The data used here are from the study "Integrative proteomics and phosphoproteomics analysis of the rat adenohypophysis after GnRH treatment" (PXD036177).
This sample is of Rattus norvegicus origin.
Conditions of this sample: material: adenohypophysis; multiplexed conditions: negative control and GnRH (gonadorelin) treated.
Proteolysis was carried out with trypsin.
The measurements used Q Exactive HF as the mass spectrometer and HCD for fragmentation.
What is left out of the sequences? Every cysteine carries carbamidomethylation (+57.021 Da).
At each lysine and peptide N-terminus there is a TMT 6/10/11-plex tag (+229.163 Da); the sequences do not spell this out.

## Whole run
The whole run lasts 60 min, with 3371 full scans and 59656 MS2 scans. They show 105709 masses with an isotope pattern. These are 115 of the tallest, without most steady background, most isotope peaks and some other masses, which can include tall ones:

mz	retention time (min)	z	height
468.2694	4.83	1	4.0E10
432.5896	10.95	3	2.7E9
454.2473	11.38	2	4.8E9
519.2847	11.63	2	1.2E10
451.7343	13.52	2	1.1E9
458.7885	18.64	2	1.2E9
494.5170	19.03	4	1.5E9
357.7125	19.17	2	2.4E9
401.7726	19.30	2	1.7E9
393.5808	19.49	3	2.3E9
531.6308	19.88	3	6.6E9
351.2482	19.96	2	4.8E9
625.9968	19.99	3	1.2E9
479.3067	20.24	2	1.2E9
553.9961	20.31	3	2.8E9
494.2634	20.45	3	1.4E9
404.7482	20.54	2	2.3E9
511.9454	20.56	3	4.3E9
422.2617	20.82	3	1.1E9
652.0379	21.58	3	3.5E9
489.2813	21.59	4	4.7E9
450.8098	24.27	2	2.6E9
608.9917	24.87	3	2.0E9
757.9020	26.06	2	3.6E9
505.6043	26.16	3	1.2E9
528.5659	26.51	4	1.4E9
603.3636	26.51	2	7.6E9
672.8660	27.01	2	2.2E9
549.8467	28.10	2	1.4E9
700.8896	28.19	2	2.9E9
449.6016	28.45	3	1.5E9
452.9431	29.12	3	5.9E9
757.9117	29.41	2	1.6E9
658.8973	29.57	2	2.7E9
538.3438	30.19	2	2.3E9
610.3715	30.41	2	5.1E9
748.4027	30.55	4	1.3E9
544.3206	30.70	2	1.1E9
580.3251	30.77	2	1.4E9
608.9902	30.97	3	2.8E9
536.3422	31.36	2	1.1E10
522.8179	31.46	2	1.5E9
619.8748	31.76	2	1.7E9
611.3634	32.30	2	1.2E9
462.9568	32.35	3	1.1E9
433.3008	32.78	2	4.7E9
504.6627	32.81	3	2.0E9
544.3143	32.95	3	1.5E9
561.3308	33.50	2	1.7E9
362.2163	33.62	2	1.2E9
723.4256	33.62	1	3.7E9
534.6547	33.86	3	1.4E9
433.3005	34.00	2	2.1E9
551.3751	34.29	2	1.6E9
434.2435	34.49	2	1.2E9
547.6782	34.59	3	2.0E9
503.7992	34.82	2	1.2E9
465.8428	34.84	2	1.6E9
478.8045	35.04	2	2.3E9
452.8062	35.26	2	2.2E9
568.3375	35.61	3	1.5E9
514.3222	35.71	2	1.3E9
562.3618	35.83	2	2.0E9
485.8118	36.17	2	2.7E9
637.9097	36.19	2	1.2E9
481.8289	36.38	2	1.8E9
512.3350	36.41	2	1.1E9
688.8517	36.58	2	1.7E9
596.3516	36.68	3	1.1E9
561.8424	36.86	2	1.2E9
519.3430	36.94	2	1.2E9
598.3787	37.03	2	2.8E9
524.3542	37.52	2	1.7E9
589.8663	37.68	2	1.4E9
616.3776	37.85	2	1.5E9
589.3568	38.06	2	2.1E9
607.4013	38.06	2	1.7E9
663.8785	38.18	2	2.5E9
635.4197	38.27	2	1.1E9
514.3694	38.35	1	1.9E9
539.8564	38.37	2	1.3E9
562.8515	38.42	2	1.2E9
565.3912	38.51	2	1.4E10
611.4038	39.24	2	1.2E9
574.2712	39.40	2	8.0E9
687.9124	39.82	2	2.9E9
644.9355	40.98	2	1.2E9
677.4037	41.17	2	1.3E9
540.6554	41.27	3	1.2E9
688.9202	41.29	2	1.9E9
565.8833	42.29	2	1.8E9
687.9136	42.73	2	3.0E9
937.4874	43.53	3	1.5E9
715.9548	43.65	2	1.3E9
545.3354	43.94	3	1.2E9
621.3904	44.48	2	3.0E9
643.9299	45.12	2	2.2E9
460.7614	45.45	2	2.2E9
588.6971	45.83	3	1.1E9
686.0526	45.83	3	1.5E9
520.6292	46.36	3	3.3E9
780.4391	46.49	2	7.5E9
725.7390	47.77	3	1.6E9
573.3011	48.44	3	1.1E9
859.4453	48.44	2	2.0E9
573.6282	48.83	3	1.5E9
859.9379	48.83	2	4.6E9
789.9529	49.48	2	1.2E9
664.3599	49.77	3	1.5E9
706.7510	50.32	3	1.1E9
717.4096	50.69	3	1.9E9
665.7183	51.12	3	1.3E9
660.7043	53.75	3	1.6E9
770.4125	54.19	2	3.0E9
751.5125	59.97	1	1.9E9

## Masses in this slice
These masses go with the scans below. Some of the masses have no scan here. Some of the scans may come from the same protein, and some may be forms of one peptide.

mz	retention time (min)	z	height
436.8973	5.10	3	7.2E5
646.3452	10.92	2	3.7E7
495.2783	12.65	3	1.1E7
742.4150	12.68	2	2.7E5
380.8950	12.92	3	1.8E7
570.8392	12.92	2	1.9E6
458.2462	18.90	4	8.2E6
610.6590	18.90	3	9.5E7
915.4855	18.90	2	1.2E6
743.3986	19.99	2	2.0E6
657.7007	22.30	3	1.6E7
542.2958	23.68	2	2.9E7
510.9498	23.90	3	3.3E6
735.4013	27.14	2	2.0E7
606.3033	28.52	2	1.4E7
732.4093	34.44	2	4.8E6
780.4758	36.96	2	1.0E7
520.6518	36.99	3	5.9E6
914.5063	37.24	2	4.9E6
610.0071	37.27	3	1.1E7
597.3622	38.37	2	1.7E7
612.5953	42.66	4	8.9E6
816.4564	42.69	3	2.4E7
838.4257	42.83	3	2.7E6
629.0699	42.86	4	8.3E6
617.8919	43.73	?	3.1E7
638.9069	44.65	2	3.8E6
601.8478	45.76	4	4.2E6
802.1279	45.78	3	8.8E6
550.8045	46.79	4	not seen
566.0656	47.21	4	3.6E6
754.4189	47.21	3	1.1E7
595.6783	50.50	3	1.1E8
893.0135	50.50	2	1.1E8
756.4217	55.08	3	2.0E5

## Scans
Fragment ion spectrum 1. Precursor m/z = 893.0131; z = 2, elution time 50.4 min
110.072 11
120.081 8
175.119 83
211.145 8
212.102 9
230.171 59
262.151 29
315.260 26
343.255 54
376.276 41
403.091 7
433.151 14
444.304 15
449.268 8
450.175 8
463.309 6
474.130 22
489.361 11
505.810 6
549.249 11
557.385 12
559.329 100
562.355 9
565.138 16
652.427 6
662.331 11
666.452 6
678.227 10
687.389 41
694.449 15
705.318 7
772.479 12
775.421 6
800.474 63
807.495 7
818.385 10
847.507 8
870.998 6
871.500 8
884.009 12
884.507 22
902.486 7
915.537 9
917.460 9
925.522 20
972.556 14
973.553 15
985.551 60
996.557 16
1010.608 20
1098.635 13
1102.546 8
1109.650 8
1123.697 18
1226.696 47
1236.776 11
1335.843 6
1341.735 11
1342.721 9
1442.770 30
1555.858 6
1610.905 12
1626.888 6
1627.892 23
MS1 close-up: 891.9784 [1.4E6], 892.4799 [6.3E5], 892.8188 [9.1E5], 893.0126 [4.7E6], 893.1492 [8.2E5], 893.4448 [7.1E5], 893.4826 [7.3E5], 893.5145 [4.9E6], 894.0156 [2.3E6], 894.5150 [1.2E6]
Peak assignments: y1 +R at 175.119; y3 +CD at 450.175; y4 +V at 549.249; y5 +I at 662.331; y6 +I at 775.421; y8 +PL at 985.551; y9 +L at 1098.635; y10 +Q at 1226.696; y12 +TD at 1442.770; b1 +L at 343.255; b2 +T at 444.304; b3 +D at 559.329; b4 +Q at 687.389; b5 +L at 800.474; b7 +PL at 1010.608; b8 +I at 1123.697; b9 +I at 1236.776; b10 +V at 1335.843; b12 +CD at 1610.905; y3-NH3 at 433.151; a1 at 315.260; a5 at 772.479; precursor-H2O²⁺ at 884.009; precursor-NH3²⁺ at 884.507; internal-LP at 211.145; cleaved tag at 230.171
Potential peptides:
1) LTDQLPLIIVCDR | 99%

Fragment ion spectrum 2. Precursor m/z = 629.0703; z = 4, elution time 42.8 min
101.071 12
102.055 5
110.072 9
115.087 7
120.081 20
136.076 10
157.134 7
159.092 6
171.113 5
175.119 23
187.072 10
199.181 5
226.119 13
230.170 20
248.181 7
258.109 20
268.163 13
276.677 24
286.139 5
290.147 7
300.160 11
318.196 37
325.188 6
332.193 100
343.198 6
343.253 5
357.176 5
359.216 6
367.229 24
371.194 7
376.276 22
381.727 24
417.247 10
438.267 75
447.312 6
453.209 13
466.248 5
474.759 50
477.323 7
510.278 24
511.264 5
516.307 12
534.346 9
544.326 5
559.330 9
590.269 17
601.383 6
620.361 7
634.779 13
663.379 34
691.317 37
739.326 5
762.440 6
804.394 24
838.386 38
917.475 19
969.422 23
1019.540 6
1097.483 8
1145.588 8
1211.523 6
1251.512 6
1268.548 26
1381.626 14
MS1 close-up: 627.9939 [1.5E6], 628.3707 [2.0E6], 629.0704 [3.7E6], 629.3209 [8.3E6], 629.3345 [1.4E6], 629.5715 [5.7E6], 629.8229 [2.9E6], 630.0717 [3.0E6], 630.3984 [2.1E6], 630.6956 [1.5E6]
Peak assignments: y1 +R at 175.119; y2 +D at 290.147; y3 +Y at 453.209; y4 +H at 590.269; y5 +T at 691.317; y6 +F at 838.386; y7 +M at 969.422; y8 +Q at 1097.483; y9 +N at 1211.523; y10 +G at 1268.548; y10²⁺ at 634.779; y11 +L at 1381.626; b1 +H at 367.229; b2 +A at 438.267; b3²⁺ +P at 268.163; b4 +Q at 663.379; b4²⁺ at 332.193; b5 +V at 762.440; b5²⁺ at 381.727; b6²⁺ +A at 417.247; b7²⁺ +D at 474.759; b8 +A at 1019.540; b8²⁺ at 510.278; y10-NH3 at 1251.512; b7-NH3²⁺ at 466.248; internal-VA at 171.113; internal-AD at 187.072; internal-PQ at 226.119; internal-ADA at 258.109; internal-VAD at 286.139; internal-PQV at 325.188; internal-VADA at 357.176; internal-ADAI at 371.194; imm. Q at 101.071; imm. H at 110.072; imm. F at 120.081; imm. Y at 136.076; cleaved tag at 230.170
Potential peptides:
1) HAPQVADAILGNQMFTHYDR | 99%

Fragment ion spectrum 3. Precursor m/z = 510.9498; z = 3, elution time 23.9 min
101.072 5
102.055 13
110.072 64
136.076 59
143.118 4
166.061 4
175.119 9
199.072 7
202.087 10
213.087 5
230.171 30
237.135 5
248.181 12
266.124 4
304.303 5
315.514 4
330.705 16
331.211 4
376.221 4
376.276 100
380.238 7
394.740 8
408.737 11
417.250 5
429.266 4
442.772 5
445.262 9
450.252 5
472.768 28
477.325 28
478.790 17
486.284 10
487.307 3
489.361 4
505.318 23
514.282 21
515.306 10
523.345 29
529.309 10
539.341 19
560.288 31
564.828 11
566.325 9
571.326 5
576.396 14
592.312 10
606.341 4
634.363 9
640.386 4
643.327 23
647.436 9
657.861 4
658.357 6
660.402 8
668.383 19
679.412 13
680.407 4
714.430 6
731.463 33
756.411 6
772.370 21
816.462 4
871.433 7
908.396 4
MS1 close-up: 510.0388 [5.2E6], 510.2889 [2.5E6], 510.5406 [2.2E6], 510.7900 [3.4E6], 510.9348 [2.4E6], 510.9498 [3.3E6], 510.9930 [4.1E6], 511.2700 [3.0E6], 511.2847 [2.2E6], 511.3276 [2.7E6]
Peak assignments: y1 +K at 376.276; y2 +F at 523.345; y3 +H at 660.402; y3²⁺ at 330.705; y4²⁺ +V at 380.238; y6²⁺ +PD at 486.284; b2 +SQ at 445.262; b3 +D at 560.288; b5 +PD at 772.370; b6 +V at 871.433; imm. Q at 101.072; imm. H at 110.072; cleaved tag at 230.171
Potential peptides:
1) SQDPDVHFK | 99%

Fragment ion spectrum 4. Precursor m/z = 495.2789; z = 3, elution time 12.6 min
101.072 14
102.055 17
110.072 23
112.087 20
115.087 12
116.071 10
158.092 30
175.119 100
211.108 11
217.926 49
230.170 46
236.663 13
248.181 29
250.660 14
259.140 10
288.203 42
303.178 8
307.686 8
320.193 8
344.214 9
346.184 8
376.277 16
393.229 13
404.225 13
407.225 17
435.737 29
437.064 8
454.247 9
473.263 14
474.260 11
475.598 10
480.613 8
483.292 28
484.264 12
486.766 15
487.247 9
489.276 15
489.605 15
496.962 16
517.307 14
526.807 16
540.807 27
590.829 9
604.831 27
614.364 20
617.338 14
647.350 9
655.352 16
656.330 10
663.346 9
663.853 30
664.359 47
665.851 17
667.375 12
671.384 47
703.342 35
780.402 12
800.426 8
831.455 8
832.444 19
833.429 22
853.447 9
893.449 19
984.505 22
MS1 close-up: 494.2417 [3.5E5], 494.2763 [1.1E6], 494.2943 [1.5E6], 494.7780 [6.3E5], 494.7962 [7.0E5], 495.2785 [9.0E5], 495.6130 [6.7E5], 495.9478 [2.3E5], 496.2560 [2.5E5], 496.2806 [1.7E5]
Peak assignments: y1 +R at 175.119; y3 +QT at 404.225; y4 +L at 517.307; y5 +P at 614.364; y5²⁺ at 307.686; y6 +G at 671.384; y7 +E at 800.426; y9 +PS at 984.505; b1 +N at 344.214; b2²⁺ +R at 250.660; b5²⁺ +PSE at 407.225; b6²⁺ +G at 435.737; b7²⁺ +P at 484.264; b8²⁺ +L at 540.807; b9²⁺ +Q at 604.831; b10²⁺ +T at 655.352; y1-NH3 at 158.092; y2-NH3 at 259.140; b2-NH3 at 483.292; b4-NH3 at 667.375; b6-NH3 at 853.447; precursor-H2O³⁺ at 489.276; precursor-NH3³⁺ at 489.605; imm. Q at 101.072; imm. E at 102.055; imm. R-NH3 at 112.087; cleaved tag at 230.170
Potential peptides:
1) NRPSEGPLQTR | 99%

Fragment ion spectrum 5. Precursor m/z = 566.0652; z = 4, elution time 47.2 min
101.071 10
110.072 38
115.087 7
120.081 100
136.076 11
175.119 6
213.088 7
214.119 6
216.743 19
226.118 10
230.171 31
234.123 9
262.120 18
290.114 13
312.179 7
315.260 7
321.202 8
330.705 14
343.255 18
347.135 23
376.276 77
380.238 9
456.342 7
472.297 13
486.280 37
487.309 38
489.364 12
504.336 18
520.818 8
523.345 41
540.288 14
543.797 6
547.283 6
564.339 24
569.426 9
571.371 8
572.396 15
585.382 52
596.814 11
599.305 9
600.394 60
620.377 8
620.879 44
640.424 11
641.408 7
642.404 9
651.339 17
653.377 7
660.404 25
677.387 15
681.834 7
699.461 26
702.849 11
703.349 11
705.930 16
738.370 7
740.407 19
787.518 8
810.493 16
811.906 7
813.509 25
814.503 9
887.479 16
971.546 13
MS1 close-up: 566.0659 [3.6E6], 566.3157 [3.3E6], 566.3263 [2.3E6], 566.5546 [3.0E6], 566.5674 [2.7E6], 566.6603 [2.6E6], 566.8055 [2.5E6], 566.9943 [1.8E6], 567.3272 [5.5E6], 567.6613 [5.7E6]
Against scan 3, the neutral mass is about 730.40 Da heavier. Recurring here: that scan's y1, y2, y3, y3²⁺, y4²⁺ and y6²⁺.
Peak assignments: y1 +K at 376.276; y2 +F at 523.345; y3 +H at 660.404; y3²⁺ at 330.705; y4²⁺ +V at 380.238; y6 +PD at 971.546; y6²⁺ at 486.280; y7²⁺ +D at 543.797; y9²⁺ +SQ at 651.339; b1 +L at 343.255; b3 +GS at 487.309; b4 +I at 600.394; b5 +V at 699.461; b6 +N at 813.509; y8-NH3²⁺ at 599.305; a1 at 315.260; a4 at 572.396; internal-DP at 213.088; internal-VN at 214.119; internal-NF-CO at 234.123; internal-NF at 262.120; imm. Q at 101.071; imm. H at 110.072; imm. F at 120.081; cleaved tag at 230.171
Potential peptides:
1) LGSIVNFSQDPDVHFK | 99%

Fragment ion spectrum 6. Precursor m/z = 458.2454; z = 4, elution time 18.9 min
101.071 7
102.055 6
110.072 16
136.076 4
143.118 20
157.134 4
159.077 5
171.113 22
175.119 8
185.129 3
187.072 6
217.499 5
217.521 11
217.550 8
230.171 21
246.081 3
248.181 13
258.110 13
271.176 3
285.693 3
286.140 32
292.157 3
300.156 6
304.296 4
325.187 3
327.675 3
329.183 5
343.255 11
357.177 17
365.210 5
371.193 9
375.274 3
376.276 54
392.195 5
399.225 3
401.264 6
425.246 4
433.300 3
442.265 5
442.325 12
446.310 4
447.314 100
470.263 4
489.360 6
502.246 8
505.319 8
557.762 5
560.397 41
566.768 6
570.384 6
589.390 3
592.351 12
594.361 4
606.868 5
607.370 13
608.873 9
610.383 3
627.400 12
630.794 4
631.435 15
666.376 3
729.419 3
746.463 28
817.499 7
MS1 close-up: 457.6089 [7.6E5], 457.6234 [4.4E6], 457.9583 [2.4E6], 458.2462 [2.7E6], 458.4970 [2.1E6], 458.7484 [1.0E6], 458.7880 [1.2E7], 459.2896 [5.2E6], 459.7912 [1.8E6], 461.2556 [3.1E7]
Peak assignments: y1 +K at 376.276; y2 +E at 505.319; y3 +S at 592.351; y4 +H at 729.419; y4²⁺ at 365.210; y7²⁺ +GGC at 502.246; y8²⁺ +E at 566.768; y10²⁺ +GA at 630.794; b1 +L at 343.255; b2 +V at 442.325; b3 +Q at 570.384; b4 +G at 627.400; y8-H2O²⁺ at 557.762; b4-NH3 at 610.383; internal-GAE at 258.110; imm. Q at 101.071; imm. E at 102.055; imm. H at 110.072; cleaved tag at 230.171
Potential peptides:
1) LVQGAEGGCHSEK | 99%

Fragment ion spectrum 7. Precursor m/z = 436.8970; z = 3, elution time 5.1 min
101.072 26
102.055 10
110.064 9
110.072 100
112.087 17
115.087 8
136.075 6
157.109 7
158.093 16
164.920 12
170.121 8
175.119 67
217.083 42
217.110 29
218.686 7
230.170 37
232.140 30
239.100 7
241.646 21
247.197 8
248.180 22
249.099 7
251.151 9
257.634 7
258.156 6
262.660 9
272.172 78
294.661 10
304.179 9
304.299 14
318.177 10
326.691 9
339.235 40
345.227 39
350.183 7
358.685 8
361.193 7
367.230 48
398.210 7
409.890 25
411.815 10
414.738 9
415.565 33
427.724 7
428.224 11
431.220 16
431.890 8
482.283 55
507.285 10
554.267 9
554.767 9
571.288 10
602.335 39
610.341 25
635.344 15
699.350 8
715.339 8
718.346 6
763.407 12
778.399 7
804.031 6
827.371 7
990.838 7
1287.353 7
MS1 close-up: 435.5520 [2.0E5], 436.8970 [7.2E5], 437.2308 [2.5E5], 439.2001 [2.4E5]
Peak assignments: y1 +R at 175.119; y2 +G at 232.140; y3 +L at 345.227; y4 +H at 482.283; y4²⁺ at 241.646; y5 +Q at 610.341; y7²⁺ +GQ at 398.210; b1 +H at 367.230; b2²⁺ +M[Oxidation] at 257.634; b3 +G at 571.288; b4 +Q at 699.350; y1-H2O at 157.109; y1-NH3 at 158.093; y6-NH3²⁺ at 361.193; y7-NH3 at 778.399; b3-CH4SO at 507.285; b4-CH4SO at 635.344; b5-CH4SO at 763.407; a1 at 339.235; precursor-CH4SO³⁺ at 415.565; precursor-NH3³⁺ at 431.220; internal-HL at 251.151; imm. Q at 101.072; imm. H at 110.072; imm. R-NH3 at 112.087; cleaved tag at 230.170
Potential peptides:
1) HM[Oxidation]GQQHLGR | 99%

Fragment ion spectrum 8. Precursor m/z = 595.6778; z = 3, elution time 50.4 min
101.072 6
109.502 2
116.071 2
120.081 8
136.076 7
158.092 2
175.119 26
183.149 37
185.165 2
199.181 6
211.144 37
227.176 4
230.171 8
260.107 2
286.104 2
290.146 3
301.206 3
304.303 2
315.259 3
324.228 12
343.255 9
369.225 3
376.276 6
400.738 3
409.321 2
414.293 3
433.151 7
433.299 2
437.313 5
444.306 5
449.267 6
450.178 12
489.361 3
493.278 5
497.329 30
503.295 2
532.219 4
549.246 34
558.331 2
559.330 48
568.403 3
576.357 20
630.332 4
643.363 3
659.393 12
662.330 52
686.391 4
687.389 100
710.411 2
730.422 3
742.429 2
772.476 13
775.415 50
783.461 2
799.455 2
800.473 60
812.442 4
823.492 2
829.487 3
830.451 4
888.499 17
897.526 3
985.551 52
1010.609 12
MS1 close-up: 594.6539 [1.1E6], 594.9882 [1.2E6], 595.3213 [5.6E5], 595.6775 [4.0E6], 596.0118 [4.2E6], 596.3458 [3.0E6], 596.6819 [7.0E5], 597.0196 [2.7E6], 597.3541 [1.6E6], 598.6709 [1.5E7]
The same neutral mass as scan 1, in a different charge state and at about the same time. Recurring here: that scan's b5, b7, y1, y3, y4, y5, y6 and y8.
Peak assignments: y1 +R at 175.119; y2 +D at 290.146; y3 +C at 450.178; y4 +V at 549.246; y5 +I at 662.330; y6 +I at 775.415; y7 +L at 888.499; y8 +P at 985.551; y8²⁺ at 493.278; b1 +L at 343.255; b2 +T at 444.306; b3 +D at 559.330; b4 +Q at 687.389; b5 +L at 800.473; b6 +P at 897.526; b7 +L at 1010.609; y1-NH3 at 158.092; y3-NH3 at 433.151; y4-NH3 at 532.219; a1 at 315.259; a4 at 659.393; a5 at 772.476; internal-LP-CO at 183.149; internal-LI-CO at 199.181; internal-LP at 211.144; internal-LI at 227.176; internal-VC at 260.107; internal-LPL at 324.228; internal-LPLI at 437.313; imm. Q at 101.072; cleaved tag at 230.171
Potential peptides:
1) LTDQLPLIIVCDR | 99%

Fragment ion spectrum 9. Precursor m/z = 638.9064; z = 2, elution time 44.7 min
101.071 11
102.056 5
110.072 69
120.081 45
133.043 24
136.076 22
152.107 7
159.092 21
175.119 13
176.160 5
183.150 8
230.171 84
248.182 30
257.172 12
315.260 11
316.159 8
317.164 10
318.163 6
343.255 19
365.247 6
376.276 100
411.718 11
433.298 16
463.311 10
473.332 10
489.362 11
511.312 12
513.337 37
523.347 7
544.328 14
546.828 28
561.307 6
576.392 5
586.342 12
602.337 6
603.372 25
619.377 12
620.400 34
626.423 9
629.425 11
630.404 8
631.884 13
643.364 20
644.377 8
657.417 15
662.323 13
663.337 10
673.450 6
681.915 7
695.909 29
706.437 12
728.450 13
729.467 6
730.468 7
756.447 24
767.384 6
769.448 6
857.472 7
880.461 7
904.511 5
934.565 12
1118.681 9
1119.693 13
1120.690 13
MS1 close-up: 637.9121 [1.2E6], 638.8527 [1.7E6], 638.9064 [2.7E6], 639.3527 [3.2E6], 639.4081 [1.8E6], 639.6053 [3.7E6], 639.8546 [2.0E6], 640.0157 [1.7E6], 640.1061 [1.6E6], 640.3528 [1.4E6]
Peak assignments: y1 +K at 376.276; y2 +F at 523.347; y3 +P at 620.400; y6 +SNL at 934.565; b1 +I at 343.255; b3 +SN at 544.328; b4 +L at 657.417; y3-NH3 at 603.372; a1 at 315.260; a4 at 629.425; imm. F at 120.081; cleaved tag at 230.171
Potential peptides:
1) ISNLPFK | 90%

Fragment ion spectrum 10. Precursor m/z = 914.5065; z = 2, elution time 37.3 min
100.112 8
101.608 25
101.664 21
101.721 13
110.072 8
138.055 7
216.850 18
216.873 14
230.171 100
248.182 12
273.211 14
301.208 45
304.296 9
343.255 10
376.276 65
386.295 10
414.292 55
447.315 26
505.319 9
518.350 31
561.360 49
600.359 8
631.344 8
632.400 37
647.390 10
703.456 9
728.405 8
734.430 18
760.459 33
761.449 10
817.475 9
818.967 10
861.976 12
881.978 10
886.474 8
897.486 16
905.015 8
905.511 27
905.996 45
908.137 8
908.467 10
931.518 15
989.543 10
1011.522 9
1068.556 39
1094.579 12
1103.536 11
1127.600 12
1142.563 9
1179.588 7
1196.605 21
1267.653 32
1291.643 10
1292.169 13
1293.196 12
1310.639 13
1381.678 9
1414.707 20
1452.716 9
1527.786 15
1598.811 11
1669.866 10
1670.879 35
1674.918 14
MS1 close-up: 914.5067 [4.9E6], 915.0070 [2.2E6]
Peak assignments: y1 +K at 376.276; y2 +A at 447.315; y3 +A at 518.350; y4 +E at 647.390; y5 +S at 734.430; y6 +Y at 897.486; y7 +N at 1011.522; y8 +G at 1068.556; y9 +Q at 1196.605; y10 +A at 1267.653; y11 +F at 1414.707; y12 +L at 1527.786; b1 +A at 301.208; b2 +L at 414.292; b3 +F at 561.360; b4 +A at 632.400; b5 +Q at 760.459; b6 +G at 817.475; b7 +N at 931.518; b8 +Y at 1094.579; b10 +SE at 1310.639; b11 +A at 1381.678; b12 +A at 1452.716; y9-NH3 at 1179.588; a1 at 273.211; a2 at 386.295; precursor-H2O²⁺ at 905.511; precursor-NH3²⁺ at 905.996; cleaved tag at 230.171
Potential peptides:
1) ALFAQGNYSEAAK | 99%

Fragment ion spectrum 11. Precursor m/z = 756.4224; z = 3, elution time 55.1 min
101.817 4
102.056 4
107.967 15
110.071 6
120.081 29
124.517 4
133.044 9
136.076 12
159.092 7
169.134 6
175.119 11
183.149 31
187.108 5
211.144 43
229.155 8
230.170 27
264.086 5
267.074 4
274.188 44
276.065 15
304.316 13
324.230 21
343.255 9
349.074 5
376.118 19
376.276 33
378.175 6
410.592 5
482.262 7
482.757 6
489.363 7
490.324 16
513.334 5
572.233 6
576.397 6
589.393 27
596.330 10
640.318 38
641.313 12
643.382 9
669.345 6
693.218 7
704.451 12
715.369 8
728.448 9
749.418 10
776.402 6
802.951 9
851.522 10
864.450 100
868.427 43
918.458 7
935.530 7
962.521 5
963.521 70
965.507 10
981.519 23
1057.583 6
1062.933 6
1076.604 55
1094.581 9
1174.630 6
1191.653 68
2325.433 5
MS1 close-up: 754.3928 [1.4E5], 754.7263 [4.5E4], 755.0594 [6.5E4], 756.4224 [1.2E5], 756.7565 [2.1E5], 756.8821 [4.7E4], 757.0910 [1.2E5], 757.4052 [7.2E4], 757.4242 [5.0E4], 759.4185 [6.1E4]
Peak assignments: y1 +R at 175.119; y2 +V at 274.188; y5 +NHD at 640.318; y6²⁺ +N[Deamidated] at 378.175; y7 +I at 868.427; y8 +I at 981.519; y10 +PL at 1191.653; y10²⁺ at 596.330; b1 +L at 343.255; b2 +F at 490.324; b3 +V at 589.393; b4 +C at 749.418; b5 +D at 864.450; b6 +V at 963.521; b7 +L at 1076.604; y10-NH3 at 1174.630; a6 at 935.530; internal-LP-CO at 183.149; internal-LP at 211.144; internal-CD at 276.065; internal-LPL at 324.230; imm. H at 110.071; imm. F at 120.081; imm. C(cam) at 133.044; cleaved tag at 230.170
Potential peptides:
1) LFVCDVLPLIIN[Deamidated]NHDVR | 95%

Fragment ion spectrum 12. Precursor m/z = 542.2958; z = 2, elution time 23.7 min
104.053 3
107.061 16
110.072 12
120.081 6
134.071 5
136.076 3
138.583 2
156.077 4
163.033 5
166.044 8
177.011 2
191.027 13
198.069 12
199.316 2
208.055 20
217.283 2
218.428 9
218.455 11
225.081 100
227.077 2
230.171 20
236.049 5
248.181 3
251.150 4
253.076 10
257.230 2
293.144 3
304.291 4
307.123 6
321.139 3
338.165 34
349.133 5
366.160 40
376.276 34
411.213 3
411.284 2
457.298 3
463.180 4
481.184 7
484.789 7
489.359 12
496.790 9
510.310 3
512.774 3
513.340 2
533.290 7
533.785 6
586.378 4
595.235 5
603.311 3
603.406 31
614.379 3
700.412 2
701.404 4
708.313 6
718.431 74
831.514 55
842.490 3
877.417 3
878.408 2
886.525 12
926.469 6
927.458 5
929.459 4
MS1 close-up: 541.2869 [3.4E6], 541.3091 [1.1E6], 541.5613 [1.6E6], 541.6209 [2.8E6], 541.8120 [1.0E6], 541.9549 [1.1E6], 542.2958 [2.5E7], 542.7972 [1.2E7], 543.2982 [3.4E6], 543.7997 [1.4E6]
Peak assignments: nothing assigned
Potential peptides: unknown

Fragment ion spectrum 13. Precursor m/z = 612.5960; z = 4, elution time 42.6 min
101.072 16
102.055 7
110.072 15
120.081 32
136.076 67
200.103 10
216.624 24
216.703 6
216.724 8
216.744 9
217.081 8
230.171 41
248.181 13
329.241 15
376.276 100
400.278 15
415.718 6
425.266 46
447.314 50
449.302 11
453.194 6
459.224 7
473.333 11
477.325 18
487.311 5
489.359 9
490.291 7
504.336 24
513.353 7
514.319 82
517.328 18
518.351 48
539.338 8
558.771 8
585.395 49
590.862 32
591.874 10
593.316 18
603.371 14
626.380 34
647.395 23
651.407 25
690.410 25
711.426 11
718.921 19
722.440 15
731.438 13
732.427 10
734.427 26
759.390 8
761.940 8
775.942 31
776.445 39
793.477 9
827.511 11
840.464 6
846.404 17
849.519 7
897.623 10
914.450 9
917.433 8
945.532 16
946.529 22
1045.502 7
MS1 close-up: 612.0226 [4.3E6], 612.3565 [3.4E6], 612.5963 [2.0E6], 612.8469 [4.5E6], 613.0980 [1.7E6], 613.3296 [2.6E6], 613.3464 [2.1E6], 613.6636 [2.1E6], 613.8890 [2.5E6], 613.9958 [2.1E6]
Relative to scan 10, this peptide measures about 619.36 Da heavier. The peaks in common include scan 10's y1, y2, y3, y4 and y5.
Peak assignments: y1 +K at 376.276; y2 +A at 447.314; y3 +A at 518.351; y4 +E at 647.395; y5 +S at 734.427; b3 +KFN[Deamidated] at 849.519; b3²⁺ at 425.266; b5²⁺ +AL at 517.328; b6²⁺ +F at 590.862; b7²⁺ +A at 626.380; b8²⁺ +Q at 690.410; b9²⁺ +G at 718.921; b10²⁺ +N at 775.942; internal-AQ at 200.103; internal-SE at 217.081; imm. Q at 101.072; imm. E at 102.055; imm. F at 120.081; imm. Y at 136.076; cleaved tag at 230.171; b10²⁺ iso1 at 776.445
Potential peptides:
1) KFN[Deamidated]ALFAQGNYSEAAK | 98%

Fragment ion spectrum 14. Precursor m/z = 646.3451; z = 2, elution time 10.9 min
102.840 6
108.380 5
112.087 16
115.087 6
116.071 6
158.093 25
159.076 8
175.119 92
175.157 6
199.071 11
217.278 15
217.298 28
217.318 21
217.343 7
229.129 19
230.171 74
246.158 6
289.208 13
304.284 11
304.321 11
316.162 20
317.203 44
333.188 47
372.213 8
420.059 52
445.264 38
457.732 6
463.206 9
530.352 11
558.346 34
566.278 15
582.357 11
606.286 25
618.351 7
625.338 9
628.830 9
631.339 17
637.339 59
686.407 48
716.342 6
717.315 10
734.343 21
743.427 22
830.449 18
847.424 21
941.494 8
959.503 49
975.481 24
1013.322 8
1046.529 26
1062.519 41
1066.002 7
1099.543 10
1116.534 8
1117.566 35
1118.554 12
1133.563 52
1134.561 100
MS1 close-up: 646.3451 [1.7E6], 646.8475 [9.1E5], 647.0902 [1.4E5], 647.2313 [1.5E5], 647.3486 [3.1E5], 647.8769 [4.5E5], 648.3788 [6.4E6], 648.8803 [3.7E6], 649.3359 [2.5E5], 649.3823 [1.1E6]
Peak assignments: y1 +R at 175.119; y2 +A at 246.158; y3 +S at 333.188; y6 +GSE at 606.286; y7 +Q at 734.343; y8 +L at 847.424; y9 +Q at 975.481; b1 +S at 317.203; b2 +Q at 445.264; b3 +L at 558.346; b4 +Q at 686.407; b5 +G at 743.427; b6 +S at 830.449; b7 +E at 959.503; b8 +S at 1046.529; b9 +A at 1117.566; y1-NH3 at 158.093; y2-NH3 at 229.129; y3-NH3 at 316.162; y7-H2O at 716.342; y7-NH3 at 717.315; b7-H2O at 941.494; b9-H2O at 1099.543; a1 at 289.208; a3 at 530.352; precursor-H2O²⁺ at 637.339; internal-SA at 159.076; imm. R-NH3 at 112.087; cleaved tag at 230.171
Potential peptides:
1) SQLQGSESAR | 99%

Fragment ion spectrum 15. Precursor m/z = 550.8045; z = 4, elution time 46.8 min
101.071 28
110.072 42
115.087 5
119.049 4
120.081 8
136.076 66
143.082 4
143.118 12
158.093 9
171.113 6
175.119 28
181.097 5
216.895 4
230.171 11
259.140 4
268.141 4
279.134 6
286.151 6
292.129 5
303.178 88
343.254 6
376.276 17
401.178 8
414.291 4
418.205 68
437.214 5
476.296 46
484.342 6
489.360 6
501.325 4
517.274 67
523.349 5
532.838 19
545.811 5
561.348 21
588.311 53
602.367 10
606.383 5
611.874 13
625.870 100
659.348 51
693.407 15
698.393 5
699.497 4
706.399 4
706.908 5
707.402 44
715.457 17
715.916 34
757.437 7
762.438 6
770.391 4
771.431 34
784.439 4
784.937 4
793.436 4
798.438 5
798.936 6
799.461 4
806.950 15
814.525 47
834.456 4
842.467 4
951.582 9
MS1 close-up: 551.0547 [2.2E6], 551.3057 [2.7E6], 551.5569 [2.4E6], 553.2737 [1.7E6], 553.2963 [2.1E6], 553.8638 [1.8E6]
Peak assignments: y1 +R at 175.119; y3 +GA at 303.178; y4 +D at 418.205; y5 +V at 517.274; y5²⁺ at 259.140; y6 +A at 588.311; y7 +A at 659.348; b1 +L at 343.254; b2 +A at 414.291; b3 +S at 501.325; b4 +T at 602.367; b5 +L at 715.457; b6 +V at 814.525; b7 +H at 951.582; b7²⁺ at 476.296; b8²⁺ +L at 532.838; b9²⁺ +G at 561.348; b10²⁺ +E at 625.870; b11²⁺ +Y at 707.402; b12²⁺ +Q at 771.431; b13²⁺ +A at 806.950; b14²⁺ +A at 842.467; y1-NH3 at 158.093; y3-NH3 at 286.151; y4-NH3 at 401.178; b11-H2O²⁺ at 698.393; b13-NH3²⁺ at 798.438; internal-AA-CO at 115.087; internal-AA at 143.082; internal-LG-CO at 143.118; internal-LG at 171.113; internal-YQ at 292.129; internal-HLGE at 437.214; imm. Q at 101.071; imm. H at 110.072; imm. Y at 136.076; cleaved tag at 230.171; b13-NH3²⁺ iso1 at 798.936
Potential peptides:
1) LASTLVHLGEYQAAVDGAR | 99%

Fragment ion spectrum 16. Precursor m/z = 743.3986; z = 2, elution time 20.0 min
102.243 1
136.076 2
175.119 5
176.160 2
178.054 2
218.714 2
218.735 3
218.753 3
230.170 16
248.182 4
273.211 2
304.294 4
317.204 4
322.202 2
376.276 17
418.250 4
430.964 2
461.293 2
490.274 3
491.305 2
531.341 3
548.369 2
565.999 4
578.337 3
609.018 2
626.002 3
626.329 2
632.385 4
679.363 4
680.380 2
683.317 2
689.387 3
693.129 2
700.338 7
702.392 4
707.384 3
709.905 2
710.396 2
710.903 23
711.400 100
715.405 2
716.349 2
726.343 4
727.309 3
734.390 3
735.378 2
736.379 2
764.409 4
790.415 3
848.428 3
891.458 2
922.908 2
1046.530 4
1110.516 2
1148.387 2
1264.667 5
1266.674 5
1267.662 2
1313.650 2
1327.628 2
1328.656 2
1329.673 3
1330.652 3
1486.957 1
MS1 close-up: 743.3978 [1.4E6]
Peak assignments: y1 +K at 376.276; y2 +D at 491.305; y3 +S at 578.337; y4 +E at 707.384; b1 +S at 317.204; b2 +T at 418.250; b3 +L at 531.341; b4 +T at 632.385; b8 at 1110.516; y5-CH4SO at 790.415; b8-CH4SO at 1046.530; precursor-CH4SO²⁺ at 711.400; precursor-H2O²⁺ at 734.390; cleaved tag at 230.170
Potential peptides:
1) STLTM[Oxidation]ESDK | 90%

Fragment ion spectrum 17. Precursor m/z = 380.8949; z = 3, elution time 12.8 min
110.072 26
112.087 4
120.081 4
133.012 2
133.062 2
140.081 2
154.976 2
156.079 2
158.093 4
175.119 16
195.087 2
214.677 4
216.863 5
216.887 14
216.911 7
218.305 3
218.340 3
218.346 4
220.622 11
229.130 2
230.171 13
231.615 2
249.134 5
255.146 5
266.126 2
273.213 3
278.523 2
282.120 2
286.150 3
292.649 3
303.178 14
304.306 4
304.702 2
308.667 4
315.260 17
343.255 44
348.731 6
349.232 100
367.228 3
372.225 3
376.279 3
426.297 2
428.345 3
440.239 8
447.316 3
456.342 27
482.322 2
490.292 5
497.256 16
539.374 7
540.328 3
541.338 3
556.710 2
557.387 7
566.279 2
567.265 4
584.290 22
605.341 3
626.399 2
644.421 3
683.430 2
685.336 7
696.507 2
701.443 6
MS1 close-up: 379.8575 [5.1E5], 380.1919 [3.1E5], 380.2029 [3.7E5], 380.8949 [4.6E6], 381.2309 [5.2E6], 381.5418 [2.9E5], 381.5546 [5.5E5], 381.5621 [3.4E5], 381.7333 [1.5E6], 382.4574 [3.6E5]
Peak assignments: y1 +R at 175.119; y2 +Q at 303.178; y3 +H at 440.239; y3²⁺ at 220.622; y4 +G at 497.256; y4²⁺ at 249.134; y5 +S at 584.290; y5²⁺ at 292.649; y6 +T at 685.336; b1 +I at 343.255; b2 +I at 456.342; b3 +T at 557.387; b4 +S at 644.421; b5 +G at 701.443; y1-NH3 at 158.093; y2-NH3 at 286.150; y5-H2O at 566.279; y5-NH3 at 567.265; b3-H2O at 539.374; b4-H2O at 626.399; b5-H2O at 683.430; a1 at 315.260; a2 at 428.345; internal-GH at 195.087; internal-HQ at 266.126; internal-SGH at 282.120; imm. H at 110.072; imm. R-NH3 at 112.087; cleaved tag at 230.171
Potential peptides:
1) IITSGHQR | 99%

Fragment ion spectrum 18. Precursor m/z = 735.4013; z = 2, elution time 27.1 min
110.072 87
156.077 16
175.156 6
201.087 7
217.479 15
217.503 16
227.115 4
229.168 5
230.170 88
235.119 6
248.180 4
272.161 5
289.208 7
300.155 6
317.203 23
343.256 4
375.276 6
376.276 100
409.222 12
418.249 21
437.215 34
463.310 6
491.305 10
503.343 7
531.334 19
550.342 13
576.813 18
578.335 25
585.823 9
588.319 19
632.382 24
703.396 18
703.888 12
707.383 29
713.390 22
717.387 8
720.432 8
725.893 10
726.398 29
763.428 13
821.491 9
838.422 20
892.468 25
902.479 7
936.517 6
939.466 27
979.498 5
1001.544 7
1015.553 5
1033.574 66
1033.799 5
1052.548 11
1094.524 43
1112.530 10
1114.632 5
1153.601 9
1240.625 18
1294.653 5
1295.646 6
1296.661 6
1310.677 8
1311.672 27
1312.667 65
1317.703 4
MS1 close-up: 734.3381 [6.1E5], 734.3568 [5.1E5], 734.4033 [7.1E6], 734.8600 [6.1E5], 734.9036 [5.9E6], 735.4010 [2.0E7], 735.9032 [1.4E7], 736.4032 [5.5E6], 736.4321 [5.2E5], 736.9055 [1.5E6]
Against scan 16, the neutral mass is about 15.99 Da lighter. Recurring here: scan 16's b1, b2, b3, b4, y1, y2, y3 and y4. Moved by the same mass: that scan's b8 to 1094.524.
Peak assignments: y1 +K at 376.276; y2 +D at 491.305; y3 +S at 578.335; y4 +E at 707.383; y5 +M at 838.422; y6 +T at 939.466; y7 +L at 1052.548; y8 +T at 1153.601; b1 +S at 317.203; b2 +T at 418.249; b3 +L at 531.334; b4 +T at 632.382; b5 +M at 763.428; b6 +E at 892.468; b7 +S at 979.498; b8 +D at 1094.524; a1 at 289.208; a3 at 503.343; precursor-H2O²⁺ at 726.398; cleaved tag at 230.170
Potential peptides:
1) STLTMESDK | 99%

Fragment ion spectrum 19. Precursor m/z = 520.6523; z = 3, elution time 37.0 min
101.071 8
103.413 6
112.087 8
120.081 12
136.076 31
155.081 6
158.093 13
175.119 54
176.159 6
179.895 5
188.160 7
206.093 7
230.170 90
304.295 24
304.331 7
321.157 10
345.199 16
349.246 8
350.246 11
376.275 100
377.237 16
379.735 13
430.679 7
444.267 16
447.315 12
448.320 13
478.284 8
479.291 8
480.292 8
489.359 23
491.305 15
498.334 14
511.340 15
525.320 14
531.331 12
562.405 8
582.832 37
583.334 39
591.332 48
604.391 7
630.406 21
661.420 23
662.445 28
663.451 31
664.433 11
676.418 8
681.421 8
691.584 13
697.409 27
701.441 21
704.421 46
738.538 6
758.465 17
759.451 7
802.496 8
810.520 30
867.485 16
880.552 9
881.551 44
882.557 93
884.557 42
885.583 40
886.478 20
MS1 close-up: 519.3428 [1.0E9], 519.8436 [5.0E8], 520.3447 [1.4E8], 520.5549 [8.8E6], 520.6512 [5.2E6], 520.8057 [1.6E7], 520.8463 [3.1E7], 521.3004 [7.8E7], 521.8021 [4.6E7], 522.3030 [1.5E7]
Peak assignments: y1 +K at 376.275; y2 +D at 491.305; y3 +I at 604.391; y4 +G at 661.420; y5 +P at 758.465; y5²⁺ at 379.735; b3 +TSL at 531.331; b4 +V at 630.406; b5 +A at 701.441; b6 +T at 802.496; cleaved tag at 230.170
Potential peptides:
1) TSLVATPGIDK | 99%

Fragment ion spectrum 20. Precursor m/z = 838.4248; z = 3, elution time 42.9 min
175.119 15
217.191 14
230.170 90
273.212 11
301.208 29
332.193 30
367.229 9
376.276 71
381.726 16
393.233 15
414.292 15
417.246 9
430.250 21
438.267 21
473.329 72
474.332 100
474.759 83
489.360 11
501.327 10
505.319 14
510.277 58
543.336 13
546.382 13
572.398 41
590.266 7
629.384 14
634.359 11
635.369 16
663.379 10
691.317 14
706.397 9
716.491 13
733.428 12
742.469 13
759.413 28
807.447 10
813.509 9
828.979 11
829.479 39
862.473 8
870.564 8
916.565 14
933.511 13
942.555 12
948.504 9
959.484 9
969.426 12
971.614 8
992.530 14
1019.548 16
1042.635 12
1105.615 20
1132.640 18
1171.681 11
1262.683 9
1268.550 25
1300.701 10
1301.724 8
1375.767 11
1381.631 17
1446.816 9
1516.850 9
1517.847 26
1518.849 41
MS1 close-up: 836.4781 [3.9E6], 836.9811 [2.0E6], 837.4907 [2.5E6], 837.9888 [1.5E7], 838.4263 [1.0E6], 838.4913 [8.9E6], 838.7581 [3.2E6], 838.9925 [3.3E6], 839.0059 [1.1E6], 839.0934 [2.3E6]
The same neutral mass as scan 2, in a different charge state and at about the same time. The peaks in common include scan 2's b8, b8²⁺, y1, y4, y5, y7, y10 and y11.
Peak assignments: y1 +R at 175.119; y4 +HYD at 590.266; y5 +T at 691.317; y7 +MF at 969.426; y10 +GNQ at 1268.550; y11 +L at 1381.631; b1 +H at 367.229; b2 +A at 438.267; b4 +PQ at 663.379; b4²⁺ at 332.193; b5²⁺ +V at 381.726; b6²⁺ +A at 417.246; b7 +D at 948.504; b7²⁺ at 474.759; b8 +A at 1019.548; b8²⁺ at 510.277; b9 +I at 1132.640; cleaved tag at 230.170
Potential peptides:
1) HAPQVADAILGNQMFTHYDR | 99%

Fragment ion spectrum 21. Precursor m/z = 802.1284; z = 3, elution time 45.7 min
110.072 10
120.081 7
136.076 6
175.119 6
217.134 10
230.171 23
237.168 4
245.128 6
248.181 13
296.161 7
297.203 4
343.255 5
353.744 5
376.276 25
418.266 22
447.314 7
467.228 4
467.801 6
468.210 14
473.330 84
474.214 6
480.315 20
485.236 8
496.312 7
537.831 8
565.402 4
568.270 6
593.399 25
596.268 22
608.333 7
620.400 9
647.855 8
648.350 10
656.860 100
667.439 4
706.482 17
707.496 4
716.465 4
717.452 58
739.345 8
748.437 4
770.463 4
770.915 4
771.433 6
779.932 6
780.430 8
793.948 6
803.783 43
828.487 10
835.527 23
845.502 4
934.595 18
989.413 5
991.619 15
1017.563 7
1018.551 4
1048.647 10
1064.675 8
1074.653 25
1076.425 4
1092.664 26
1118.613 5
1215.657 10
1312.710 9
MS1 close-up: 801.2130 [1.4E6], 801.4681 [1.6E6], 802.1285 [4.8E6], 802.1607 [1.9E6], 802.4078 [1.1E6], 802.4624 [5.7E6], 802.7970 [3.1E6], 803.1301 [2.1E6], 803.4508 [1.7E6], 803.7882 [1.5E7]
Peak assignments: y1 +K at 376.276; y2 +P at 473.330; y2²⁺ at 237.168; y3 +F at 620.400; y4 +P at 717.452; y7 +GN[Deamidated]Q at 1017.563; y8 +T at 1118.613; y9 +P at 1215.657; y9²⁺ at 608.333; y10 +P at 1312.710; y10²⁺ at 656.860; b1 +L at 343.255; b2 +H at 480.315; b3 +I at 593.399; b3²⁺ at 297.203; b4 +I at 706.482; b4²⁺ at 353.744; b5 +E at 835.527; b5²⁺ at 418.266; b6 +V at 934.595; b6²⁺ at 467.801; b7 +G at 991.619; b7²⁺ at 496.312; b8 +T at 1092.664; b13²⁺ at 780.430; y5-NH3 at 828.487; y10-H2O²⁺ at 647.855; y10-NH3²⁺ at 648.350; b8-H2O at 1074.653; b8-H2O²⁺ at 537.831; b13-H2O²⁺ at 771.433; a3 at 565.402; a8 at 1064.675; internal-PF-CO at 217.134; internal-PF at 245.128; internal-TPP at 296.161; internal-PPTGN[Deamidated] at 468.210; internal-PPTGN[Deamidated]Q at 596.268; imm. H at 110.072; imm. F at 120.081; cleaved tag at 230.171
Potential peptides:
1) LHIIEVGTPPTGN[Deamidated]QPFPK | 95%

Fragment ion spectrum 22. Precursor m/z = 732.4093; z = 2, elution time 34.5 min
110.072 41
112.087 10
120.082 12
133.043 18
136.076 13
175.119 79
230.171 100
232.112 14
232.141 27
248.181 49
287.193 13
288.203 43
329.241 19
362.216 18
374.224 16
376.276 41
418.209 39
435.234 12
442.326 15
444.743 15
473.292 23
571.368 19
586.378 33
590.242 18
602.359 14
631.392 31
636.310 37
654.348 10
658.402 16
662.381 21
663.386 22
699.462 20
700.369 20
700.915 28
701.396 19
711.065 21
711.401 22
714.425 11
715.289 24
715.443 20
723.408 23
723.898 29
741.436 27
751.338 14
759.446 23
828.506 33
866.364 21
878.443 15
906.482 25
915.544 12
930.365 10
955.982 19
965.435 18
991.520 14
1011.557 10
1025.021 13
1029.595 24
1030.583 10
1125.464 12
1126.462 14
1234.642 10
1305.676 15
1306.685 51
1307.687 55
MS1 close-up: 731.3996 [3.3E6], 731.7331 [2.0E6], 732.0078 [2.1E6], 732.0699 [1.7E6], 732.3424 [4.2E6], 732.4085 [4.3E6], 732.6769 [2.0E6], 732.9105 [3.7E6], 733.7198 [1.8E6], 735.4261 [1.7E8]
Peak assignments: y1 +R at 175.119; y3 +PY at 435.234; y5 +SN at 636.310; y7 +LE at 878.443; y8 +L at 991.520; b1 +G at 287.193; b2 +S at 374.224; b3 +V at 473.292; b4 +L at 586.378; b5 +L at 699.462; b6 +E at 828.506; b7 +S at 915.544; b8 +N at 1029.595; y3-NH3 at 418.209; b8-H2O at 1011.557; precursor-H2O²⁺ at 723.408; precursor-NH3²⁺ at 723.898; imm. R-NH3 at 112.087; imm. Y at 136.076; cleaved tag at 230.171
Potential peptides:
1) GSVLLESNPYR | 99%

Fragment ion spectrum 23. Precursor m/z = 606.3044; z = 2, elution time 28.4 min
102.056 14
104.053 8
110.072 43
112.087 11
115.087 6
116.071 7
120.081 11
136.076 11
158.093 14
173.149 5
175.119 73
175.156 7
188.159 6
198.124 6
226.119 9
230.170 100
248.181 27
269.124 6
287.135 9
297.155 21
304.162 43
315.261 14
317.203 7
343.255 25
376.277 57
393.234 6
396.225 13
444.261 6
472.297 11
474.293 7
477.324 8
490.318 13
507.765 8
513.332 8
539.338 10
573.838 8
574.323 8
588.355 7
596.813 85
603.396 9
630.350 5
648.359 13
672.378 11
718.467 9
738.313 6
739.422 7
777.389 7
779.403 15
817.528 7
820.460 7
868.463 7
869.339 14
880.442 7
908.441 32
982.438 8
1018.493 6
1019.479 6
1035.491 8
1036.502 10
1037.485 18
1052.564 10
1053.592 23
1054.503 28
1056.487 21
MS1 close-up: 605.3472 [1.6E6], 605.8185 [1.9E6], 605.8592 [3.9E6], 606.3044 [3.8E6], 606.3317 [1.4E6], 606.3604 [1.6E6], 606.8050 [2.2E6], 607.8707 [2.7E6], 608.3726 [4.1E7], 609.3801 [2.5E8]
Peak assignments: y1 +R at 175.119; y2 +E at 304.162; y6 at 738.313; b1 +L at 343.255; b2 +M at 474.293; b4 +SS at 648.359; b5 +M at 779.403; b6 +E at 908.441; b7 +E at 1037.485; y1-NH3 at 158.093; y2-NH3 at 287.135; b4-H2O at 630.350; b7-H2O at 1019.479; a1 at 315.261; a6 at 880.442; imm. E at 102.056; imm. M at 104.053; imm. R-NH3 at 112.087; cleaved tag at 230.170
Potential peptides:
1) LMSSMEER | 99%

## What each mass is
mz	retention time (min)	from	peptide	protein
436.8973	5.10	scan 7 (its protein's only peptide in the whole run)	HM[Oxidation]GQQHLGR	Cemip2 (rests on one peptide)
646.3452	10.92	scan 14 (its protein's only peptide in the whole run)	SQLQGSESAR	Hdgfl2 (rests on one peptide)
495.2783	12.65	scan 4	NRPSEGPLQTR	Cltc
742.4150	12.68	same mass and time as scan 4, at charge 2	NRPSEGPLQTR	Cltc
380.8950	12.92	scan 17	IITSGHQR	Hid1
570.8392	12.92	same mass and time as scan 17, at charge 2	IITSGHQR	Hid1
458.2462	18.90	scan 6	LVQGAEGGCHSEK	Hid1
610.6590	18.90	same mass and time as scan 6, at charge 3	LVQGAEGGCHSEK	Hid1
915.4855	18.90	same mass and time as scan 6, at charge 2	LVQGAEGGCHSEK	Hid1
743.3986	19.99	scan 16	STLTM[Oxidation]ESDK	Cltc
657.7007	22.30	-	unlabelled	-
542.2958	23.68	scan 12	unlabelled	-
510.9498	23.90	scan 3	SQDPDVHFK	Cltc
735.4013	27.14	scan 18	STLTMESDK	Cltc
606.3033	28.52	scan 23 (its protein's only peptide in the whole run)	LMSSMEER	Emilin1 (rests on one peptide)
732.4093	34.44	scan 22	GSVLLESNPYR	Cltc
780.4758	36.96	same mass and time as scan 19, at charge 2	TSLVATPGIDK	Hid1
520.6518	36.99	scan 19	TSLVATPGIDK	Hid1
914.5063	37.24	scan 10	ALFAQGNYSEAAK	Cltc
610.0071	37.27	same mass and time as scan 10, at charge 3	ALFAQGNYSEAAK	Cltc
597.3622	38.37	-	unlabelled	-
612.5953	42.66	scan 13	KFN[Deamidated]ALFAQGNYSEAAK	Cltc
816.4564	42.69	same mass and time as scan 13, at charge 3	KFN[Deamidated]ALFAQGNYSEAAK	Cltc
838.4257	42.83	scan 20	HAPQVADAILGNQMFTHYDR	Cltc
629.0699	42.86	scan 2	HAPQVADAILGNQMFTHYDR	Cltc
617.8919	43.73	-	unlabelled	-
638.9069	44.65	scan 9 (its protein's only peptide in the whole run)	ISNLPFK	Rbm12b (rests on one peptide)
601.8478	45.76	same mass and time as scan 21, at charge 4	LHIIEVGTPPTGN[Deamidated]QPFPK	Cltc
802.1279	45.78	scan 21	LHIIEVGTPPTGN[Deamidated]QPFPK	Cltc
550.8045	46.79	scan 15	LASTLVHLGEYQAAVDGAR	Cltc
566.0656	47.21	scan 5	LGSIVNFSQDPDVHFK	Cltc
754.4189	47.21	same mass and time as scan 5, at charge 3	LGSIVNFSQDPDVHFK	Cltc
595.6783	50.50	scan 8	LTDQLPLIIVCDR	Cltc
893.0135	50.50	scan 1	LTDQLPLIIVCDR	Cltc
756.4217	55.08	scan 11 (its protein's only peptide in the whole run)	LFVCDVLPLIIN[Deamidated]NHDVR	Ints10 (rests on one peptide)

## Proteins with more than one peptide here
- Scans 1, 2, 3, 4, 5, 8, 10, 13, 15, 16, 18, 20, 21 and 22: 11 peptides of Clathrin heavy chain 1 (Cltc, P11442). These scans cover residues 28-36, 228-245, 367-382, 573-583, 591-610, 715-730, 768-780, 957-967 and 1227-1245 of its 1675 residues.
- Scans 6, 17 and 19: 3 peptides of HID1 domain containing (Hid1, D4A0C3). These scans cover residues 77-89, 469-476 and 615-625 of its 788 residues.